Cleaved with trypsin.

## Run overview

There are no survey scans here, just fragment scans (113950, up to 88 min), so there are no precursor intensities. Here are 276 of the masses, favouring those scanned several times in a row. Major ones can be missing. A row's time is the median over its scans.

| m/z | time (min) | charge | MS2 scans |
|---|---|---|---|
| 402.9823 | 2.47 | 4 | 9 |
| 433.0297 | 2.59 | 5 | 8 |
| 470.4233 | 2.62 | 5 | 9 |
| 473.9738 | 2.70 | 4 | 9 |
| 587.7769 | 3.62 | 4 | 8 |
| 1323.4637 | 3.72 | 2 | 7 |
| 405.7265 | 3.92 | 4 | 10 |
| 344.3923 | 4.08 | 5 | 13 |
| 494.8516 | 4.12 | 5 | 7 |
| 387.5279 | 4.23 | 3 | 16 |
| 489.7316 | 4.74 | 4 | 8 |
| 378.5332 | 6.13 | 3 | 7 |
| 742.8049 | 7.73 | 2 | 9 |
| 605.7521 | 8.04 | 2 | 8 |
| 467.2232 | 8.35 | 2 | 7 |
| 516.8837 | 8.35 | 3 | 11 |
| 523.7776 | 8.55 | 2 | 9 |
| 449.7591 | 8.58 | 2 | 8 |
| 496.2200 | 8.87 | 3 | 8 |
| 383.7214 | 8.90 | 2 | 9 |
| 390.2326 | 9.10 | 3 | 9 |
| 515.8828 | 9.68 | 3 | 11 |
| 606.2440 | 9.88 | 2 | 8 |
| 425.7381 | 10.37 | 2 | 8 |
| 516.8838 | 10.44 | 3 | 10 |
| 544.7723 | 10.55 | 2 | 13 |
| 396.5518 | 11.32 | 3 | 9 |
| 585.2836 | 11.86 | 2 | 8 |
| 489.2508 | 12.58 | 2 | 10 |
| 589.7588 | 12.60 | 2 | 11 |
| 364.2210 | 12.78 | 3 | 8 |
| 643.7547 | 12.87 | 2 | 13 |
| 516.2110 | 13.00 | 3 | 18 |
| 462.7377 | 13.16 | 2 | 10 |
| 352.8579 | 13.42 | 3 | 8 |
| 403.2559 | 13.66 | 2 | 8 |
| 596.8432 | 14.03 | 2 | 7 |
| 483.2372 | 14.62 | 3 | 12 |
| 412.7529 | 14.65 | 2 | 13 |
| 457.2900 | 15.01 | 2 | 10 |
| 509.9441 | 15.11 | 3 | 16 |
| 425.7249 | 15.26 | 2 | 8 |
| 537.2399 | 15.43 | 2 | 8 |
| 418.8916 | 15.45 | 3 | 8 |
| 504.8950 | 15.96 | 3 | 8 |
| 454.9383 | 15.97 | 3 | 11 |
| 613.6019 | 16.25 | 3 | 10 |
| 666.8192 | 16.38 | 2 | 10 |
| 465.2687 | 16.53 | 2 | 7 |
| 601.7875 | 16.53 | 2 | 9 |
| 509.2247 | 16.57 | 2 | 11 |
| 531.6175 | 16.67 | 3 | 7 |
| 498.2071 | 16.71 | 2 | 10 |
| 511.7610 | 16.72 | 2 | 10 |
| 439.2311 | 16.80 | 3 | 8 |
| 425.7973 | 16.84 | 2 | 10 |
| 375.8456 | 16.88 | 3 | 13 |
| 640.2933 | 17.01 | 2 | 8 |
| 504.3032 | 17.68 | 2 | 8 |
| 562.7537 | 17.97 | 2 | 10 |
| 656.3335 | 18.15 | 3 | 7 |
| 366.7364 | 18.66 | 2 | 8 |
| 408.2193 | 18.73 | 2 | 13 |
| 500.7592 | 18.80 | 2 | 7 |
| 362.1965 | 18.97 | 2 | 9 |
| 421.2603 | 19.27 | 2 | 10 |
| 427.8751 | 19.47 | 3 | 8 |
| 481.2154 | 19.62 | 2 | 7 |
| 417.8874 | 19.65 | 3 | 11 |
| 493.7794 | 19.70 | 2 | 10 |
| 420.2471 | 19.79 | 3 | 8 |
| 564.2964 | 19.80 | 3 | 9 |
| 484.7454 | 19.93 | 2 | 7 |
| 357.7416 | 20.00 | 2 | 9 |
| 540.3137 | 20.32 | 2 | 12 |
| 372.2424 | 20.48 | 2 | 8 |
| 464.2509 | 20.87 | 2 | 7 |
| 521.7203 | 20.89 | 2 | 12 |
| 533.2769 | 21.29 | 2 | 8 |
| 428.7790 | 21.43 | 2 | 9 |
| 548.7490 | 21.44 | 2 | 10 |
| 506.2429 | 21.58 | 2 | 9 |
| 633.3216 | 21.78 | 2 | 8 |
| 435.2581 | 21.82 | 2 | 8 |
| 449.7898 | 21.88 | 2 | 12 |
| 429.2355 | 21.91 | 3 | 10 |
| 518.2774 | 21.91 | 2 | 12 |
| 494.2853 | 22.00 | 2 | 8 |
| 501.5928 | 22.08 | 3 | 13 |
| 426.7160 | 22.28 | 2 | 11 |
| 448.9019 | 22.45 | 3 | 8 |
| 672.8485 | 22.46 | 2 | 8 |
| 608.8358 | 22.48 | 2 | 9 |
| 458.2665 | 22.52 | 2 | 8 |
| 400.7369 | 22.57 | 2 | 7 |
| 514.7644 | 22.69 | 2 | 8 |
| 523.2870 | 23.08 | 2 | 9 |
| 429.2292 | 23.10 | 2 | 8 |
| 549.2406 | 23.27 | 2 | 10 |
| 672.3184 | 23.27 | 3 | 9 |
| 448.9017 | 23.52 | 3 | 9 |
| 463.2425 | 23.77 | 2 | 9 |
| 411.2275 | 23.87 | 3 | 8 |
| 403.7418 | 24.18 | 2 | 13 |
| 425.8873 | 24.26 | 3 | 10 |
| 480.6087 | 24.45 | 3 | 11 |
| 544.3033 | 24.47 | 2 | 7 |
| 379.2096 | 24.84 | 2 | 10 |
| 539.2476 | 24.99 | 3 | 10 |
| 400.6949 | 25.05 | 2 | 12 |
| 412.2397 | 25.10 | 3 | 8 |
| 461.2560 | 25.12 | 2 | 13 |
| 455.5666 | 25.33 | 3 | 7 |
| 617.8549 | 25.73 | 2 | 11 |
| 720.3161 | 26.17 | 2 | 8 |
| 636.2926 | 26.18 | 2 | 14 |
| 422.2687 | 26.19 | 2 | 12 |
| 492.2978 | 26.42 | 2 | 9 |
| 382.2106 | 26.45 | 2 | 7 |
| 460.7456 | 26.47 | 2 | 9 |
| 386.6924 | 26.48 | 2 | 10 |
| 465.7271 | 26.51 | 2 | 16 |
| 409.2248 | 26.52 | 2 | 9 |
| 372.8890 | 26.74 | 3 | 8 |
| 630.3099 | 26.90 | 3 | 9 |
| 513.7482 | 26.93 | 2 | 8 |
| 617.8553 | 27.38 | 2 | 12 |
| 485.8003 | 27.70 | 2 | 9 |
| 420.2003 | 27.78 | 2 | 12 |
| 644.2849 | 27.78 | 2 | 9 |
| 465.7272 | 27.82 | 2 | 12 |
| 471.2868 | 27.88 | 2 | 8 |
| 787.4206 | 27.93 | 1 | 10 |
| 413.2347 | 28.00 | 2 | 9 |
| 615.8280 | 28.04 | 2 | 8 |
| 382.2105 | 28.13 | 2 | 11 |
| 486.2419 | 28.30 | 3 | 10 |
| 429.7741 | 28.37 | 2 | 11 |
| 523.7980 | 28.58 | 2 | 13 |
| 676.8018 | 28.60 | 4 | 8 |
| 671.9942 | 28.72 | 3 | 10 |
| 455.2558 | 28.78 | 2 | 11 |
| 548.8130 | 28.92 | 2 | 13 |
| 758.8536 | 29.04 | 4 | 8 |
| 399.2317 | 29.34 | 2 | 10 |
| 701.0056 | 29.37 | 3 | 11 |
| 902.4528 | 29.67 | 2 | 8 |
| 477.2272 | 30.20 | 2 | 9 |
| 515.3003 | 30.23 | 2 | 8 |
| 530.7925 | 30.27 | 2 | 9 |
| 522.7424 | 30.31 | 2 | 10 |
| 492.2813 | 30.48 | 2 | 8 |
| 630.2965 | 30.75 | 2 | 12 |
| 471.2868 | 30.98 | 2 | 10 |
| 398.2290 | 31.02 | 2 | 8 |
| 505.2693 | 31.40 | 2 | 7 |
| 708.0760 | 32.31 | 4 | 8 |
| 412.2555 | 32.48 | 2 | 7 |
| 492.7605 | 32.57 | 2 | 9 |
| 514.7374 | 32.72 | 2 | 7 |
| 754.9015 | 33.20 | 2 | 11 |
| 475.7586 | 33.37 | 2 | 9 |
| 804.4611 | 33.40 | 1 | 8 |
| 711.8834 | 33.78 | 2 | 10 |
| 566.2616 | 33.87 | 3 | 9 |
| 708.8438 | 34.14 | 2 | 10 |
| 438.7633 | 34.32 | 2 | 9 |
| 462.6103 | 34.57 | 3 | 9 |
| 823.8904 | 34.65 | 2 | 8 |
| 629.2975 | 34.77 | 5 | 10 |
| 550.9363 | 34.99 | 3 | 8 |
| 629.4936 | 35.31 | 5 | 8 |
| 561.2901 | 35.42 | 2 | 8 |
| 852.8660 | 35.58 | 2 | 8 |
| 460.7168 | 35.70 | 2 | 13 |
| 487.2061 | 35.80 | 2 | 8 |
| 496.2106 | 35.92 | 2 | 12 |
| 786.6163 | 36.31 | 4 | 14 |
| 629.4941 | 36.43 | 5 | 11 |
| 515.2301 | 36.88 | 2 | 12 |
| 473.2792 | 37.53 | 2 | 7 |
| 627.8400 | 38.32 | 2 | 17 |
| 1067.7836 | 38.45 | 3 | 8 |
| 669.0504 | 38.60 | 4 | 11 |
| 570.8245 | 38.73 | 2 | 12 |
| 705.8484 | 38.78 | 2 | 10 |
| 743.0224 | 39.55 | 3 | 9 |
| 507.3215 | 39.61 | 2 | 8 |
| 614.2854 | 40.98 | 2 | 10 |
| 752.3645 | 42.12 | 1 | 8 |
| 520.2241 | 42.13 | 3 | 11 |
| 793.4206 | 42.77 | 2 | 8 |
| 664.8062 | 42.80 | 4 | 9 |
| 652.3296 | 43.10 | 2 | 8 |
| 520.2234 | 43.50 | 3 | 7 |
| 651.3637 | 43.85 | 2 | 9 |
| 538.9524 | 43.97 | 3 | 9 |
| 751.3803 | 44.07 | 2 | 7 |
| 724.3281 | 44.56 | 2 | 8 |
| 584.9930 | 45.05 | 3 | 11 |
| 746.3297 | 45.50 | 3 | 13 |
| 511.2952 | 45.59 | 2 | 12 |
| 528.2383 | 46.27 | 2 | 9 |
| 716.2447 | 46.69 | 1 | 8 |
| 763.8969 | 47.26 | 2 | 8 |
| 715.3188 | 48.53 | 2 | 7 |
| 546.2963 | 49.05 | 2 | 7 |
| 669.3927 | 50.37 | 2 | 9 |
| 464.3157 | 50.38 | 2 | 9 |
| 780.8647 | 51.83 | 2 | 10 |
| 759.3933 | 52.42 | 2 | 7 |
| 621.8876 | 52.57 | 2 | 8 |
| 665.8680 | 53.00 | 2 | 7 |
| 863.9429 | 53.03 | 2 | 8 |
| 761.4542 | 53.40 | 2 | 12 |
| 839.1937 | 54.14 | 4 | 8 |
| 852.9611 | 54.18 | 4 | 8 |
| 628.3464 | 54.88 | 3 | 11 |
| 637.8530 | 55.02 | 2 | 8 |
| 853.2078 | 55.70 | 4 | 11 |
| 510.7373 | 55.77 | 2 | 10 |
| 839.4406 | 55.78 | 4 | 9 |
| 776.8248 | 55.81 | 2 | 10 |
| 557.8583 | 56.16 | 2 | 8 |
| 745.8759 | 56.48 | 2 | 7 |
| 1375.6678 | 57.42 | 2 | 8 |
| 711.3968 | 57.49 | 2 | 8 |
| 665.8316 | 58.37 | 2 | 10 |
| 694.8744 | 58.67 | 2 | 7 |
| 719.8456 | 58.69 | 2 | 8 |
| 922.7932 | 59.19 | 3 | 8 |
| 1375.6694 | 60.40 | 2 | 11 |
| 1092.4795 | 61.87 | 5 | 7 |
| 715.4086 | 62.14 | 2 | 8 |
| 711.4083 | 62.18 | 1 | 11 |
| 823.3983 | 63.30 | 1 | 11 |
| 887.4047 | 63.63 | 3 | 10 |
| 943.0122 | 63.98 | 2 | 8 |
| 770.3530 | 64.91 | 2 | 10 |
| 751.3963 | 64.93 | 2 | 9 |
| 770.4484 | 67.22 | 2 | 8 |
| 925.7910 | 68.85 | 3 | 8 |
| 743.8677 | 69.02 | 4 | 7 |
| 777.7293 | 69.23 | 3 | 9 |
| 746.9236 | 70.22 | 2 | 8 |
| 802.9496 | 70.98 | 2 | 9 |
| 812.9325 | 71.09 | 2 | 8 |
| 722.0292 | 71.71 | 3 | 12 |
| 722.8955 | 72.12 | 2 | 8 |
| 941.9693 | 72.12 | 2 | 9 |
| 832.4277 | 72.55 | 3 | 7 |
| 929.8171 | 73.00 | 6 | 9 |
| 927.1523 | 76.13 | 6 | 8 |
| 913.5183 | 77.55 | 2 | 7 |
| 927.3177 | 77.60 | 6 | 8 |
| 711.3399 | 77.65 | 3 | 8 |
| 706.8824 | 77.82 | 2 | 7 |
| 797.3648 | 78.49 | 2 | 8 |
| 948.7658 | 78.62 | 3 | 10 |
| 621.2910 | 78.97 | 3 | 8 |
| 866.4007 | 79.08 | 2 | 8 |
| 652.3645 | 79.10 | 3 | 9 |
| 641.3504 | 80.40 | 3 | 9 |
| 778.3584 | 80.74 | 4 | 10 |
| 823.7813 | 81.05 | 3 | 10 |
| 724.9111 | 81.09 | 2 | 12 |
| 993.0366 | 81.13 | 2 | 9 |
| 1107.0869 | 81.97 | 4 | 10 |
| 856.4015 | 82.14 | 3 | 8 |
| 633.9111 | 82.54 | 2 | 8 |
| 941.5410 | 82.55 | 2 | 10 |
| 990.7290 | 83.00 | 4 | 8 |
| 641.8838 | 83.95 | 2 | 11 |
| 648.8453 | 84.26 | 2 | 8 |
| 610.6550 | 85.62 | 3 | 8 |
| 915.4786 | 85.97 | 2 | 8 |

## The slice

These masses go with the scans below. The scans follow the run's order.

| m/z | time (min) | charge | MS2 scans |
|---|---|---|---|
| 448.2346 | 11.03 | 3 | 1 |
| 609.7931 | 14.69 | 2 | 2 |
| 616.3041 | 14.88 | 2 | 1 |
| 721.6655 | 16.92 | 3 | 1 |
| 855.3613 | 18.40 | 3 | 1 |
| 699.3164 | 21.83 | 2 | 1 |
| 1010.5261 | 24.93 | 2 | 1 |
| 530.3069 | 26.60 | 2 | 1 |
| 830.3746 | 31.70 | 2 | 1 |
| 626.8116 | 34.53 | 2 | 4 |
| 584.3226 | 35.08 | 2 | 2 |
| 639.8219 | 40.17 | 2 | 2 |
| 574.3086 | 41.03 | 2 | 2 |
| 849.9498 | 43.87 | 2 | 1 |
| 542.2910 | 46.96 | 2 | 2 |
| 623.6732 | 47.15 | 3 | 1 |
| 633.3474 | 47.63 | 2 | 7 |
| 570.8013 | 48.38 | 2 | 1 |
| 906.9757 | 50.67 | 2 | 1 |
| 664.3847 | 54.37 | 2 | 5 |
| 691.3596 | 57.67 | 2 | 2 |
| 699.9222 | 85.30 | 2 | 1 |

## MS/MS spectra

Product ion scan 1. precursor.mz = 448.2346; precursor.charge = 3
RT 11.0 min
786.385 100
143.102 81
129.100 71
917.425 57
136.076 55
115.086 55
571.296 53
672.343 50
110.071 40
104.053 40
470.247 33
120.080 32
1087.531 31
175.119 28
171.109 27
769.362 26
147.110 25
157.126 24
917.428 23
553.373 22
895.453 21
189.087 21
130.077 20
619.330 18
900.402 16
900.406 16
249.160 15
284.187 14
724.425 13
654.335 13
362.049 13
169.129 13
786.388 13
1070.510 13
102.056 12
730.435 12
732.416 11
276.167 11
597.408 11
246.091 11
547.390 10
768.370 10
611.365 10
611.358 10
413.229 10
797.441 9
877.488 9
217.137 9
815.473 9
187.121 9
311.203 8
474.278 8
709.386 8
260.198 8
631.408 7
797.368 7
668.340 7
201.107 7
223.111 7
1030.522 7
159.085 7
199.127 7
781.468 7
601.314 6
Ions assigned: 175.119 is y1 +R, 276.167 is y2 +T, 413.229 is y3 +H, 470.247 is y4 +G, 571.296 is y5 +T, 672.343 is y6 +T, 786.385 is y7 +N, 917.425 is y8 +M, 1087.531 is y10 +GL, 768.370 is y7-H2O, 769.362 is y7-NH3, 900.402 is y8-NH3, 1070.510 is y10-NH3, 654.335 is b7-NH3, 115.086 is a2, 246.091 is int. MN, 104.053 is imm. M, 110.071 is imm. H
Top hit: AALGLMNTTGHTR
Estimated confidence: high

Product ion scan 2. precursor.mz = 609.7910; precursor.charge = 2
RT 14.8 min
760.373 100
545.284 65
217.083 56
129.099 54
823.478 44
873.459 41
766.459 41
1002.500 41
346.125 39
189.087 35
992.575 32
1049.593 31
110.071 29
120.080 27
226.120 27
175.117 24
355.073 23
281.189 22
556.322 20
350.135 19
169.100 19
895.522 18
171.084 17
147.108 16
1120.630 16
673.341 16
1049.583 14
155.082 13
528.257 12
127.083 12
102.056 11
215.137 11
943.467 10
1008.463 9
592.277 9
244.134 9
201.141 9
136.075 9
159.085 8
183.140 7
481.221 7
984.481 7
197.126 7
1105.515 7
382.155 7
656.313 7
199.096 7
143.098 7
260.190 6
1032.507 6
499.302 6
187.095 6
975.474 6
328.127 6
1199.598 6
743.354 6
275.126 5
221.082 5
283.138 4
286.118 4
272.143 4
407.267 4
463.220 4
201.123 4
Ions assigned: 175.117 is y1 +R, 545.284 is y4 +PSW, 673.341 is y5 +Q, 760.373 is y6 +S, 873.459 is y7 +I, 1002.500 is y8 +E, 217.083 is b2 +SE, 346.125 is b3 +E, 528.257 is y4-NH3, 656.313 is y5-NH3, 743.354 is y6-NH3, 984.481 is y8-H2O, 189.087 is a2, 102.056 is imm. E
Top hit: SEEISQPSWR
Estimated confidence: high

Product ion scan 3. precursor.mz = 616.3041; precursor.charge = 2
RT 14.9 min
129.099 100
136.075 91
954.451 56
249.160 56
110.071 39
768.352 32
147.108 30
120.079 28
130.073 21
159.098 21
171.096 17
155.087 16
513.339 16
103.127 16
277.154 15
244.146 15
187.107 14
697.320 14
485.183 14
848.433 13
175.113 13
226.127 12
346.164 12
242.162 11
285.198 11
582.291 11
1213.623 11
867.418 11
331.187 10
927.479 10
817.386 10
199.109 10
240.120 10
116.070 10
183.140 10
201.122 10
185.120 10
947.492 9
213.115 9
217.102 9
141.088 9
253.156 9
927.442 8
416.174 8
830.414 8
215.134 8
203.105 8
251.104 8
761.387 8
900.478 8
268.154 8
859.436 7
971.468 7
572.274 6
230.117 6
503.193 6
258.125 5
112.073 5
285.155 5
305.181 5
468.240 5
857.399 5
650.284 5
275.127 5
Ions assigned: 305.181 is y3 +ASK, 468.240 is y4 +Y, 582.291 is y5 +N, 697.320 is y6 +D, 768.352 is y7 +A, 867.418 is y8 +V, 954.451 is y9 +S, 277.154 is b2 +YL, 249.160 is a2, 136.075 is imm. Y
Top hit: YLSVADNYASK as its M+1 isotope
Estimated confidence: high

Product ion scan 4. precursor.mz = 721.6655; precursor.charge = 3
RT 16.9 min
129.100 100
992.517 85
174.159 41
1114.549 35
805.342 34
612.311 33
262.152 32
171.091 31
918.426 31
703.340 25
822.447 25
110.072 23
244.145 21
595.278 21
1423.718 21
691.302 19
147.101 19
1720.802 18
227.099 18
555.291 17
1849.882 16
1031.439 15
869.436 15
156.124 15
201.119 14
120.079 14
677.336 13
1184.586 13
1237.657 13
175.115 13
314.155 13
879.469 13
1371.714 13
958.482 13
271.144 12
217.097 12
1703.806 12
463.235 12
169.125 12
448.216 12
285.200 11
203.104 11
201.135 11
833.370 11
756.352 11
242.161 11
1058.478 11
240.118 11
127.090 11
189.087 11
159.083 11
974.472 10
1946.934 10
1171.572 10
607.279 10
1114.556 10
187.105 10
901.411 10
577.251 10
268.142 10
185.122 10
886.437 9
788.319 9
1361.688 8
Ions assigned: 262.152 is y2 +SR, 448.216 is y4 +AD, 577.251 is y5 +E, 691.302 is y6 +N, 805.342 is y7 +N, 918.426 is y8 +L, 1114.549 is y10 +PV, 1720.802 is y15, 1849.882 is y16 +E, 1946.934 is y17 +P, 244.145 is y2-H2O, 788.319 is y7-NH3, 901.411 is y8-NH3, 677.336 is y12-H2O(2+), 1703.806 is y15-NH3, 1031.439 is b9-H2O, 189.087 is a2, 120.079 is imm. F
Top hit: ESPESFDKEPVLNNEADSR
Estimated confidence: high

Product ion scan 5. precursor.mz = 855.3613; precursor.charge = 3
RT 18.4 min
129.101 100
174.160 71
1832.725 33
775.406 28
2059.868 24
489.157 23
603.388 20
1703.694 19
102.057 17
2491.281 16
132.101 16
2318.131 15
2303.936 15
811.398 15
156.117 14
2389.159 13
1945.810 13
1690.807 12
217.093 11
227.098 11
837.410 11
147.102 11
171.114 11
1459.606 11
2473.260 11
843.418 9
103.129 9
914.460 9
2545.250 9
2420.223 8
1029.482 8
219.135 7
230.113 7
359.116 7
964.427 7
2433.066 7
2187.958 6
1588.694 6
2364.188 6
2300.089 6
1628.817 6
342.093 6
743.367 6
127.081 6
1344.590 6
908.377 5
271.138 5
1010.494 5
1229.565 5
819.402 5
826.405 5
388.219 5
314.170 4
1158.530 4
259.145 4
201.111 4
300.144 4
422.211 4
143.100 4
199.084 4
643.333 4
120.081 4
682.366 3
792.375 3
Ions assigned: 132.101 is y1 +L, 129.101 is b2(2+) +KK, 643.333 is b5 +QEE, 843.418 is b7 +EA, 422.211 is b7(2+), 914.460 is b8 +A, 1029.482 is b9 +D, 1158.530 is b10 +E, 1229.565 is b11 +A, 1344.590 is b12 +D, 1459.606 is b13 +D, 1703.694 is b15 +ED, 1832.725 is b16 +E, 1945.810 is b17 +L, 2303.936 is b20 +DQD, 826.405 is b7-NH3, 359.116 is int. DQD
Top hit: KKQEEEAADEADDEDELDQDEL
Estimated confidence: high

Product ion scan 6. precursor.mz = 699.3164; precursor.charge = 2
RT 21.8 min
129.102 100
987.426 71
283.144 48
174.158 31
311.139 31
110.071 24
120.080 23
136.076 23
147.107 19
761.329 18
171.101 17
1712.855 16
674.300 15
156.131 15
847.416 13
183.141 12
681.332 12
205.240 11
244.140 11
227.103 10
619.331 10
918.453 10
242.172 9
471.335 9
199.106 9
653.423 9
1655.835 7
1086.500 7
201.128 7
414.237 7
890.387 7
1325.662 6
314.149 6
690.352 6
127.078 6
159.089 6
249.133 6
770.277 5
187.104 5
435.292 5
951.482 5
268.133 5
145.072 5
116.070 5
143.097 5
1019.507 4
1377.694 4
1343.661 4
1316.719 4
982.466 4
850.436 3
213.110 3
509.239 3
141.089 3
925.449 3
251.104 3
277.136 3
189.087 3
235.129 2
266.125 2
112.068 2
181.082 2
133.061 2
Ions assigned: 674.300 is y6, 761.329 is y7 +S, 890.387 is y8 +E, 987.426 is y9 +P, 1086.500 is y10 +V, 311.139 is b2 +FY, 129.102 is y1-H2O, 283.144 is a2, 120.080 is imm. F, 136.076 is imm. Y
Top hit: FYVPESPEDDAK as its M+1 isotope
Estimated confidence: fairly high

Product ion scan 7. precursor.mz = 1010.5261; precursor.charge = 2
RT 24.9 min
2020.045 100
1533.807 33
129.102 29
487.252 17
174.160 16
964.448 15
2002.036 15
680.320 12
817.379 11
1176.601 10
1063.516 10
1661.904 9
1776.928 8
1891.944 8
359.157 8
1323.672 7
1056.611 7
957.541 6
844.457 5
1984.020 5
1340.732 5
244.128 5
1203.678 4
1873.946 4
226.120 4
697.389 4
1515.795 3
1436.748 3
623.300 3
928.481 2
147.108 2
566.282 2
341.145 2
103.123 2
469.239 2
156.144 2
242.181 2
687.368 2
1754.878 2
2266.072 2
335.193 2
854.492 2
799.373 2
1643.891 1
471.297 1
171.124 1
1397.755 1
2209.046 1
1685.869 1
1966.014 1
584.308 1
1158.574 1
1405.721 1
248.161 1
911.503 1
Ions assigned: 248.161 is y2 +TK, 335.193 is y3 +S, 566.282 is y6 +SGS, 623.300 is y7 +G, 680.320 is y8 +G, 817.379 is y9 +H, 964.448 is y10 +F, 1063.516 is y11 +V, 1176.601 is y12 +L, 1323.672 is y13 +F, 1436.748 is y14 +L, 1533.807 is y15 +P, 1661.904 is y16 +K, 1776.928 is y17 +D, 1891.944 is y18 +D, 244.128 is b2 +KD, 359.157 is b3 +D, 487.252 is b4 +K, 584.308 is b5 +P, 697.389 is b6 +L, 844.457 is b7 +F, 957.541 is b8 +L, 1056.611 is b9 +V, 1203.678 is b10 +F, 1340.732 is b11 +H, 1397.755 is b12 +G, 1685.869 is b16, 1873.946 is b18 +ST, 129.102 is y1-H2O, 799.373 is y9-H2O, 1515.795 is y15-H2O, 1643.891 is y16-H2O, 226.120 is b2-H2O, 341.145 is b3-H2O, 469.239 is b4-H2O, 1754.878 is b17-H2O, 2020.045 is parent, 471.297 is int. PLFL
Top hit: KDDKPLFLVFHGGSGSSTK
Estimated confidence: high

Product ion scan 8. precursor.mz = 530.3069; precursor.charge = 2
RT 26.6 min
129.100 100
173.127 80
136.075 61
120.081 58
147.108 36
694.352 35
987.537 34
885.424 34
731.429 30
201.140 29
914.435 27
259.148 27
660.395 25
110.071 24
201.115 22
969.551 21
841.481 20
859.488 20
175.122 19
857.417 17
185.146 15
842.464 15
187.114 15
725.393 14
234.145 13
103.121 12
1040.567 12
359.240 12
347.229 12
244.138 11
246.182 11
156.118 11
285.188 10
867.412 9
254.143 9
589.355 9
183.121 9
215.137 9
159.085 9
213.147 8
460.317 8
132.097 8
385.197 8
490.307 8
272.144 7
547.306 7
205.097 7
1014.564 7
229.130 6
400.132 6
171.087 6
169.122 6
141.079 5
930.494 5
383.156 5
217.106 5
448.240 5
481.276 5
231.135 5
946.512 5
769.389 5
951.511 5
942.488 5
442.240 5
Ions assigned: 234.145 is y2 +SK, 347.229 is y3 +L, 460.317 is y4 +I, 589.355 is y5 +E, 660.395 is y6 +A, 731.429 is y7 +A, 859.488 is y8 +Q, 841.481 is y8-H2O, 842.464 is y8-NH3, 173.127 is a2
Top hit: SLQAAEILSK
Estimated confidence: high

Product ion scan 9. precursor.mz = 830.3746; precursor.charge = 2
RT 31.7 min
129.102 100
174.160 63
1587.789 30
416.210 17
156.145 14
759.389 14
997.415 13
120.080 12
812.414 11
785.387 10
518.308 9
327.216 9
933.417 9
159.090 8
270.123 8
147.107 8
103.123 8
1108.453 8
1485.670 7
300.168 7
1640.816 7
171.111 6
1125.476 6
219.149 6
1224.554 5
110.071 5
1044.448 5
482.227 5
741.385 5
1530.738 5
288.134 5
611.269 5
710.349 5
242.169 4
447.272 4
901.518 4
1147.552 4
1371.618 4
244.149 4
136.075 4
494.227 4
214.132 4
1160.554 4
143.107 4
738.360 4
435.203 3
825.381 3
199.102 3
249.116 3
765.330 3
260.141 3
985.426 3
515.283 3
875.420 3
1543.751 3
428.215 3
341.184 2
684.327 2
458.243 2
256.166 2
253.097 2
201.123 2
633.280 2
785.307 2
Ions assigned: 482.227 is y4, 611.269 is y5 +E, 710.349 is y6 +V, 825.381 is y7 +D, 997.415 is y9 +GD, 1125.476 is y10 +Q, 1224.554 is y11 +V, 1371.618 is y12 +F, 288.134 is b2 +WT, 435.203 is b3 +F, 129.102 is y1-H2O, 933.417 is y9-CH4SO, 1108.453 is y10-NH3, 270.123 is b2-H2O, 260.141 is a2, 120.080 is imm. F, 159.090 is imm. W
Top hit: WTFVQGDDVETM[Oxidation]SK as its M+1 isotope
Estimated confidence: high

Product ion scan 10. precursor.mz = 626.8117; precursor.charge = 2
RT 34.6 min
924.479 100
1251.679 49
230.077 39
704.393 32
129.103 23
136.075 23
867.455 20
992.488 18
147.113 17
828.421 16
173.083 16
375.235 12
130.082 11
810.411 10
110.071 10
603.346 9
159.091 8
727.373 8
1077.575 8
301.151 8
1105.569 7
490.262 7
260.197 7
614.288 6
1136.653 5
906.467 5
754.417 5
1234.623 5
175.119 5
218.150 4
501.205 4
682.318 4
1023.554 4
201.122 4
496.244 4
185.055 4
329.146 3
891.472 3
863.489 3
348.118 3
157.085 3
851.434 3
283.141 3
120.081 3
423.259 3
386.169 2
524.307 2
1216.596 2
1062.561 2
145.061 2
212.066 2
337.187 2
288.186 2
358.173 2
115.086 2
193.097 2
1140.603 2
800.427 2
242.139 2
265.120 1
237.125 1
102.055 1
Ions assigned: 175.119 is y1 +R, 375.235 is y3 +SL, 490.262 is y4 +D, 603.346 is y5 +I, 704.393 is y6 +T, 867.455 is y7 +Y, 924.479 is y8 +G, 1023.554 is y9 +V, 230.077 is b3 +DGG, 329.146 is b4 +V, 386.169 is b5 +G, 906.467 is y8-H2O, 1062.561 is y10-H2O, 212.066 is b3-H2O, 145.061 is a2, 301.151 is a4, 358.173 is a5, 201.122 is int. SL, 237.125 is int. YT-CO, 265.120 is int. YT, 136.075 is imm. Y
Top hit: DGGVGYTIDSLR
Estimated confidence: high

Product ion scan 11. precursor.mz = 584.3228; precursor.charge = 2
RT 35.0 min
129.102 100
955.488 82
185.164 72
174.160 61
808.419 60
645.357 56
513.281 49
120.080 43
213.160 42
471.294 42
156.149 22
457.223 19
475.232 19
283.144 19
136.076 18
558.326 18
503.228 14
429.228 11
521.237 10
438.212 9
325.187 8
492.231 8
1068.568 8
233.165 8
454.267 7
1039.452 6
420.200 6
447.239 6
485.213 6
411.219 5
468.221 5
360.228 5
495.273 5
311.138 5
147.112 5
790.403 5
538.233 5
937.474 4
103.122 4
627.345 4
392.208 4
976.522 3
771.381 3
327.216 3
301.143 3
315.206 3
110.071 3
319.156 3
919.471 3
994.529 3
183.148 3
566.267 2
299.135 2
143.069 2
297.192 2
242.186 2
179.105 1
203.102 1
Ions assigned: 147.112 is y1 +K, 471.294 is y4 +PNL, 558.326 is y5 +S, 645.357 is y6 +S, 808.419 is y7 +Y, 955.488 is y8 +F, 1068.568 is y9 +L, 213.160 is b2 +VL, 360.228 is b3 +F, 129.102 is y1-H2O, 242.186 is y2-H2O, 454.267 is y4-NH3, 627.345 is y6-H2O, 790.403 is y7-H2O, 937.474 is y8-H2O, 185.164 is a2, 283.144 is int. FY-CO, 299.135 is int. SPN, 311.138 is int. FY, 325.187 is int. PNL, 120.080 is imm. F, 136.076 is imm. Y
Top hit: VLFYSSPNLK
Estimated confidence: high

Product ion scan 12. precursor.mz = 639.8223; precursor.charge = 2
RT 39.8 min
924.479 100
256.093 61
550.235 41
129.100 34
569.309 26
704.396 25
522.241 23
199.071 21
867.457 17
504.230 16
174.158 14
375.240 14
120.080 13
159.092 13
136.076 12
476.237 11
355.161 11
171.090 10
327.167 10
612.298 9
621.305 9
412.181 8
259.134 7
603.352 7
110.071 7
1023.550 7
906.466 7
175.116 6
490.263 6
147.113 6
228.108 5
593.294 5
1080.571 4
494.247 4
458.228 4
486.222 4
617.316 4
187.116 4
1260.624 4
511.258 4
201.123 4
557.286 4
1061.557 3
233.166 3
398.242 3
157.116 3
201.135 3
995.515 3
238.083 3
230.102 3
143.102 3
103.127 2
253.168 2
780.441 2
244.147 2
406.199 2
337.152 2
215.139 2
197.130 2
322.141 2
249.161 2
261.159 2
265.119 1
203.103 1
Relative to scan 10, the neutral mass is about 26.02 Da heavier. The peaks in common include scan 10's y1, y3, y4, y5, y6, y7, y8 and y9. Shifted by that mass: scan 10's b3 to 256.093, b4 to 355.161, b5 to 412.181.
Ions assigned: 175.116 is y1 +R, 375.240 is y3 +SL, 490.263 is y4 +D, 603.352 is y5 +I, 704.396 is y6 +T, 867.457 is y7 +Y, 924.479 is y8 +G, 1023.550 is y9 +V, 1080.571 is y10 +G, 199.071 is b2 +[Delta:H(2)C(2)]-DG, 256.093 is b3 +G, 355.161 is b4 +V, 412.181 is b5 +G, 906.466 is y8-H2O, 238.083 is b3-H2O, 337.152 is b4-H2O, 327.167 is a4, 197.130 is int. TI-H2O, 201.123 is int. SL, 215.139 is int. TI, 265.119 is int. YT, 322.141 is int. GYT, 136.076 is imm. Y
Top hit: [Delta:H(2)C(2)]-DGGVGYTIDSLR
Estimated confidence: fairly high

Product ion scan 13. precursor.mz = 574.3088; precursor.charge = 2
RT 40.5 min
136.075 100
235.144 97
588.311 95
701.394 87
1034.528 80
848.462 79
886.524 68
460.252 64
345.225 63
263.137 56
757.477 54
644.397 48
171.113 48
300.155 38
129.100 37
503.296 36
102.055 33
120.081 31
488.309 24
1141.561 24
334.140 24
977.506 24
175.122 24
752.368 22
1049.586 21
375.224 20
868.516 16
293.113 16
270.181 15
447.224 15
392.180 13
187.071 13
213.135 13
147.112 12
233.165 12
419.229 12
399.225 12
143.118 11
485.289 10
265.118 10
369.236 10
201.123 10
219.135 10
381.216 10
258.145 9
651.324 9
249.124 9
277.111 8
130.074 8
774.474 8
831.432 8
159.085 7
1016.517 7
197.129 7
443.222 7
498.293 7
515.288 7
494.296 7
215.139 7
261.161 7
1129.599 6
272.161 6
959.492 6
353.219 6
Ions assigned: 345.225 is y3 +GLR, 460.252 is y4 +N[Deamidated], 588.311 is y5 +Q, 701.394 is y6 +L, 848.462 is y7 +F, 977.506 is y8 +E, 1034.528 is y9 +G, 171.113 is b2 +LG, 300.155 is b3 +E, 447.224 is b4 +F, 443.222 is y4-NH3, 831.432 is y7-NH3, 959.492 is y8-H2O, 1016.517 is y9-H2O, 143.118 is a2, 272.161 is a3, 419.229 is a4, 187.071 is int. GE, 233.165 is int. FL-CO, 261.161 is int. FL, 334.140 is int. GEF, 102.055 is imm. E, 120.081 is imm. F
Top hit: LGEFLQN[Deamidated]GLR
Estimated confidence: high

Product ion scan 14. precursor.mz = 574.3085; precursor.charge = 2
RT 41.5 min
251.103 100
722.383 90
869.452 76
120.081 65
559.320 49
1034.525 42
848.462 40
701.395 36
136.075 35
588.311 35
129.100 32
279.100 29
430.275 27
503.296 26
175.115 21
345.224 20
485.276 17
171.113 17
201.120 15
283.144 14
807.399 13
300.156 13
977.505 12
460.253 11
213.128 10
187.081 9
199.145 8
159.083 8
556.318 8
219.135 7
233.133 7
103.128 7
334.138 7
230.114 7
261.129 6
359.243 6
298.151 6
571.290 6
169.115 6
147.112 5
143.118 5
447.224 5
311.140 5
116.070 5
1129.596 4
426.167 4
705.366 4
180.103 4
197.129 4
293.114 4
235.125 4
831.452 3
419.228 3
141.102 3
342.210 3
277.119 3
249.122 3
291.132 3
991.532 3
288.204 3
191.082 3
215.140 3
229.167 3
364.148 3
Same precursor as scan 13. The peaks in common include that scan's b4, y3, y4, y5, y6, y7, y8 and y9.
Ions assigned: 288.204 is y2 +LR, 345.224 is y3 +G, 460.253 is y4 +N[Deamidated], 588.311 is y5 +Q, 701.395 is y6 +L, 848.462 is y7 +F, 977.505 is y8 +E, 1034.525 is y9 +G, 171.113 is b2 +LG, 300.156 is b3 +E, 447.224 is b4 +F, 143.118 is a2, 419.228 is a4, 334.138 is int. GEF, 120.081 is imm. F
Top hit: LGEFLQN[Deamidated]GLR
Estimated confidence: high

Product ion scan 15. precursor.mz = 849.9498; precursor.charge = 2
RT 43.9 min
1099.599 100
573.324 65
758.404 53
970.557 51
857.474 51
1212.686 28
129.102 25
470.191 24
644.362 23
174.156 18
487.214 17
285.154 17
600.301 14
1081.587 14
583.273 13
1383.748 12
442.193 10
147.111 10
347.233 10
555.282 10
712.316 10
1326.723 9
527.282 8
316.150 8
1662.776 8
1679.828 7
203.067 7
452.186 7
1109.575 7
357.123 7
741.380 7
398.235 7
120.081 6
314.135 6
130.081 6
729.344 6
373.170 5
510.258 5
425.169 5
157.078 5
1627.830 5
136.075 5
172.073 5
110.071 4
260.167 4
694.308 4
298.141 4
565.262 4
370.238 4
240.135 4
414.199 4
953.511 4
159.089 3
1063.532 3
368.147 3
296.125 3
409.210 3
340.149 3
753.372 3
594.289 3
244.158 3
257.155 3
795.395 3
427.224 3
Ions assigned: 147.111 is y1 +K, 347.233 is y3 +SI, 573.324 is y5 +PE, 644.362 is y6 +A, 758.404 is y7 +N, 857.474 is y8 +V, 970.557 is y9 +L, 1099.599 is y10 +E, 1212.686 is y11 +I, 1326.723 is y12 +N, 1383.748 is y13 +G, 203.067 is b2 +SD, 316.150 is b3 +L, 373.170 is b4 +G, 487.214 is b5 +N, 600.301 is b6 +I, 729.344 is b7 +E, 129.102 is y1-H2O, 741.380 is y7-NH3, 1081.587 is y10-H2O, 298.141 is b3-H2O, 470.191 is b5-NH3, 583.273 is b6-NH3, 712.316 is b7-NH3, 172.073 is int. GN, 285.154 is int. LGN, 296.125 is int. PES-H2O, 314.135 is int. PES, 414.199 is int. GNIE
Top hit: SDLGNIELVNAPESIK
Estimated confidence: high

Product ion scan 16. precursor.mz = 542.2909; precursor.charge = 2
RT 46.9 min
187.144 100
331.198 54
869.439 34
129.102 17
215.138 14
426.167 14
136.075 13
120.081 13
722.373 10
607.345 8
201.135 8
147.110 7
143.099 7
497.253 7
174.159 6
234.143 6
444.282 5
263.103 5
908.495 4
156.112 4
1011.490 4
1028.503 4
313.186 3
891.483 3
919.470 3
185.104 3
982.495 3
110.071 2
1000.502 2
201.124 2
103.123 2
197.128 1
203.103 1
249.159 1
Ions assigned: 234.143 is y2 +SK, 331.198 is y3 +P, 444.282 is y4 +L, 607.345 is y5 +Y, 722.373 is y6 +D, 869.439 is y7 +F, 215.138 is b2 +TI, 129.102 is y1-H2O, 313.186 is y3-H2O, 197.128 is b2-H2O, 187.144 is a2, 263.103 is int. FD, 426.167 is int. FDY, 120.081 is imm. F, 136.075 is imm. Y
Top hit: TIFDYLPSK
Estimated confidence: high

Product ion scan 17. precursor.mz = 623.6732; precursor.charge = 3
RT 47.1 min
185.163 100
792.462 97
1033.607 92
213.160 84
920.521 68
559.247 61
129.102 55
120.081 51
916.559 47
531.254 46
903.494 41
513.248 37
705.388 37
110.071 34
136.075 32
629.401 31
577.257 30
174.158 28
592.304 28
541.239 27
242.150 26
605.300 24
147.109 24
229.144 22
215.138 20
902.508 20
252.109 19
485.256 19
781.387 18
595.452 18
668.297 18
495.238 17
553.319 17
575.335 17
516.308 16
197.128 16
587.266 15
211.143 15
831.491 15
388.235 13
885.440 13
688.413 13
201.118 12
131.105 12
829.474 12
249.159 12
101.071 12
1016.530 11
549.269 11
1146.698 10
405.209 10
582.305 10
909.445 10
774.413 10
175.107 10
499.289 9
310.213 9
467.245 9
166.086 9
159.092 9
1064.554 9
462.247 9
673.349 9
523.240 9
Ions assigned: -
Top hit: no peptide assigned

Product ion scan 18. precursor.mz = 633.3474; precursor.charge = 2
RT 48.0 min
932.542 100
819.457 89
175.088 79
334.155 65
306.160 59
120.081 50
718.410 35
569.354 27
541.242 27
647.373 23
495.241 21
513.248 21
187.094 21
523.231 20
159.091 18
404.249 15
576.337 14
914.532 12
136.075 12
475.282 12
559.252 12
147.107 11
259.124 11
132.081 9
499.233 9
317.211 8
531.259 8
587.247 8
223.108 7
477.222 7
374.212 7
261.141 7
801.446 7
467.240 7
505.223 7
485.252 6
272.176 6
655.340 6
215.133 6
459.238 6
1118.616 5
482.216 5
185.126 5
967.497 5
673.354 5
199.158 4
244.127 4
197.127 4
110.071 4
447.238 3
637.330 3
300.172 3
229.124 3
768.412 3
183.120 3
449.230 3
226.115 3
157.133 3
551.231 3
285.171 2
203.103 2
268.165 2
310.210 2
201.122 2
Ions assigned: 404.249 is y4, 475.282 is y5 +A, 576.337 is y6 +T, 647.373 is y7 +A, 718.410 is y8 +A, 819.457 is y9 +T, 932.542 is y10 +L, 1118.616 is y11 +W, 334.155 is b2 +FW, 447.238 is b3 +L, 801.446 is y9-H2O, 914.532 is y10-H2O, 306.160 is a2, 244.127 is int. TAA, 272.176 is int. WL-CO, 300.172 is int. WL, 120.081 is imm. F, 159.091 is imm. W
Top hit: FWLTAATASGIK
Estimated confidence: high

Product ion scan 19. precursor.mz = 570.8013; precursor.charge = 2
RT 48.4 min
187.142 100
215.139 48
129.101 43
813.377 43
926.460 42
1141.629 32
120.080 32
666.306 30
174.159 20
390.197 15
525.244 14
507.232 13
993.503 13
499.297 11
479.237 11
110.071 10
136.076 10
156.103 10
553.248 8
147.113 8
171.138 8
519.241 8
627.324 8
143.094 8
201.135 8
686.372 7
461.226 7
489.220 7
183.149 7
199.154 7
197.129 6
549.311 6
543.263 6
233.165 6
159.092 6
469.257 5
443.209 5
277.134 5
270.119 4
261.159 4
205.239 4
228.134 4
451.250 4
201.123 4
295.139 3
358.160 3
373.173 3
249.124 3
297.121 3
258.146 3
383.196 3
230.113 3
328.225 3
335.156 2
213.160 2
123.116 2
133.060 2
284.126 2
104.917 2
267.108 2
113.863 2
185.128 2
Ions assigned: 147.113 is y1 +K, 390.197 is y3 +NE, 519.241 is y4 +E, 666.306 is y5 +F, 813.377 is y6 +F, 926.460 is y7 +L, 215.139 is b2 +TL, 328.225 is b3 +L, 129.101 is y1-H2O, 258.146 is y2-H2O, 373.173 is y3-NH3, 197.129 is b2-H2O, 187.142 is a2, 233.165 is int. LF-CO, 261.159 is int. LF, 120.080 is imm. F
Top hit: TLLFFENEK
Estimated confidence: high

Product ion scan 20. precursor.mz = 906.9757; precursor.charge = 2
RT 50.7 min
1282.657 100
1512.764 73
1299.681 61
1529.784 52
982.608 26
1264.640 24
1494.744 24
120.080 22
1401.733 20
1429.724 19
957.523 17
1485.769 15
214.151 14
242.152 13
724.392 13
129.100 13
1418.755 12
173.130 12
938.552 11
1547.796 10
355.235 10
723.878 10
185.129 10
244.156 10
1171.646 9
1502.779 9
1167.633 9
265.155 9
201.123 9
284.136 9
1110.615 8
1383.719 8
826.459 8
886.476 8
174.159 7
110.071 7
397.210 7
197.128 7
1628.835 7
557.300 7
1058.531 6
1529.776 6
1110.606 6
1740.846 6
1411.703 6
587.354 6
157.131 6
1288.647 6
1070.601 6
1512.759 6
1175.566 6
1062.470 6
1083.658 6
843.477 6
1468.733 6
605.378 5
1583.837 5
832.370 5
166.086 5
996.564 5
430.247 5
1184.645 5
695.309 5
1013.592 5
Ions assigned: 430.247 is y3 +WPK, 886.476 is y7, 957.523 is y8 +A, 1070.601 is y9 +I, 1171.646 is y10 +T, 1529.776 is y13 +DNE, 1628.835 is y14 +V, 185.129 is b2 +AL, 1383.719 is b13, 1282.657 is y11-H2O, 1512.759 is y13-NH3, 157.131 is a2
Top hit: ALVDNETIASQIQWPK
Estimated confidence: fairly high

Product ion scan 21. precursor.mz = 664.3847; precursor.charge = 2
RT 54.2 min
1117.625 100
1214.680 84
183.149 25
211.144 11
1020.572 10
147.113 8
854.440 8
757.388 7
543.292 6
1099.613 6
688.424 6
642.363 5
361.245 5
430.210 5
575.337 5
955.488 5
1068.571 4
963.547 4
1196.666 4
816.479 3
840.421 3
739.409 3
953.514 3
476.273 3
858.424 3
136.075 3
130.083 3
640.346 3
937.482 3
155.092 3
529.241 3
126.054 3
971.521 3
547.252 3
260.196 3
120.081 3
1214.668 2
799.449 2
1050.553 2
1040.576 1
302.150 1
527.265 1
Ions assigned: 147.113 is y1 +K, 260.196 is y2 +L, 361.245 is y3 +T, 476.273 is y4 +D, 575.337 is y5 +V, 688.424 is y6 +I, 816.479 is y7 +Q, 963.547 is y8 +F, 1020.572 is y9 +G, 1117.625 is y10 +P, 1214.680 is y11 +P, 211.144 is b2 +LP, 640.346 is b6, 1068.571 is b10, 799.449 is y7-NH3, 1099.613 is y10-H2O, 1196.666 is y11-H2O, 1050.553 is b10-H2O, 183.149 is a2, 1040.576 is a10, 302.150 is int. PGF, 430.210 is int. PGFQ, 527.265 is int. PPGFQ, 543.292 is int. PGFQI, 642.363 is int. PGFQIV, 120.081 is imm. F
Top hit: LPPGFQIVDTLK
Estimated confidence: high

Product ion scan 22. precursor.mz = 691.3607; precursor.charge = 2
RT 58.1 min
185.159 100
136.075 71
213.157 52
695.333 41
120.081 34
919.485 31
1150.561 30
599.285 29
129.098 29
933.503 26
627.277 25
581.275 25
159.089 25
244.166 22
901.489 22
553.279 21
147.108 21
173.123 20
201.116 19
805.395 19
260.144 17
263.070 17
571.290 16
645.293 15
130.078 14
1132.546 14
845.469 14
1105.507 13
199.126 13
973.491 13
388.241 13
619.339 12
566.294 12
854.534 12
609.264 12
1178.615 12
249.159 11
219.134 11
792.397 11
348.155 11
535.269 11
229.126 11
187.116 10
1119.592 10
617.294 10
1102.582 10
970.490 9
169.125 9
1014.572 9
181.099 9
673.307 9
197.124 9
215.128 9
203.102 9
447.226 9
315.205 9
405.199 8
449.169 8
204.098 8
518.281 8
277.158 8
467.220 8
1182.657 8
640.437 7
Ions assigned: -
Top hit: unidentified
Part of the spectrum fits: DLTHVEPPTDIDVILVAPK (3+, m/z 691.38): 244.166 is y2, 315.205 is y3, 566.294 is b5, 640.437 is y6, 695.333 is b6, 854.534 is y8

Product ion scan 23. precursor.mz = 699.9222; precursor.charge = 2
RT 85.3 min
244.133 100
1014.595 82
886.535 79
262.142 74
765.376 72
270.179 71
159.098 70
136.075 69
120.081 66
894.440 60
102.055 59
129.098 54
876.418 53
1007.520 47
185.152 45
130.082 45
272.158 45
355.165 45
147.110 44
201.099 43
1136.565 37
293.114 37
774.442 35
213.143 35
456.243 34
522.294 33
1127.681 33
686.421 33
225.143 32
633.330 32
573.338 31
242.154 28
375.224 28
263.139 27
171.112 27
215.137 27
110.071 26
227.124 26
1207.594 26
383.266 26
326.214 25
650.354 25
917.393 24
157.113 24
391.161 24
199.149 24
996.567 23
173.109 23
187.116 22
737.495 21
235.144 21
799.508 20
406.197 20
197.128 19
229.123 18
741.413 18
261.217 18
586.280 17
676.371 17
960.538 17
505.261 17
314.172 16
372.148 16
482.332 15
Ions assigned: 573.338 is y5, 686.421 is y6 +L, 799.508 is y7 +L, 886.535 is y8 +S, 1014.595 is y9 +Q, 1127.681 is y10 +I, 272.158 is b3 +SAL
Top hit: SALIQSLLGDLIR
Estimated confidence: fairly high
Looks chimeric with: LGVLVYELAELQDQFIDK (3+, m/z 698.38): 171.112 is b2, 262.142 is y2, 375.224 is y3, 383.266 is b4, 482.332 is b5, 522.294 is y4, 650.354 is y5, 765.376 is y6, 774.442 is b7

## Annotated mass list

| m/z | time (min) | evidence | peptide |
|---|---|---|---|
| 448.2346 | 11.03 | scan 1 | AALGLMNTTGHTR |
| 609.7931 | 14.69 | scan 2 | SEEISQPSWR |
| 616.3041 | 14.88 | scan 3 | YLSVADNYASK as its M+1 isotope |
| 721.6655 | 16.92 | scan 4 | ESPESFDKEPVLNNEADSR |
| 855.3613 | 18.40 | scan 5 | KKQEEEAADEADDEDELDQDEL |
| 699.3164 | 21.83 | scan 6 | FYVPESPEDDAK as its M+1 isotope |
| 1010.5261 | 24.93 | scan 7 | KDDKPLFLVFHGGSGSSTK |
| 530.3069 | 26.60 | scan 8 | SLQAAEILSK |
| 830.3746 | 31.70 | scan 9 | WTFVQGDDVETM[Oxidation]SK as its M+1 isotope |
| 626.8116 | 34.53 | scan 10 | DGGVGYTIDSLR |
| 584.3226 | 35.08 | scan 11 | VLFYSSPNLK |
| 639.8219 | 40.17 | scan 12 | [Delta:H(2)C(2)]-DGGVGYTIDSLR |
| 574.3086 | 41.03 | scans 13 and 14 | LGEFLQN[Deamidated]GLR |
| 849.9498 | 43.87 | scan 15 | SDLGNIELVNAPESIK |
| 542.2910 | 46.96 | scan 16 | TIFDYLPSK |
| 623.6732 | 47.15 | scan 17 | unlabelled |
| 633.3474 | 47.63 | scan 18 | FWLTAATASGIK |
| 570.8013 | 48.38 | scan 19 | TLLFFENEK |
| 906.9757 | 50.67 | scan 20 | ALVDNETIASQIQWPK |
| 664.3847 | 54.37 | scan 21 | LPPGFQIVDTLK |
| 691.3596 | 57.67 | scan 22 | unlabelled |
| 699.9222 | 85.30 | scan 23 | SALIQSLLGDLIR |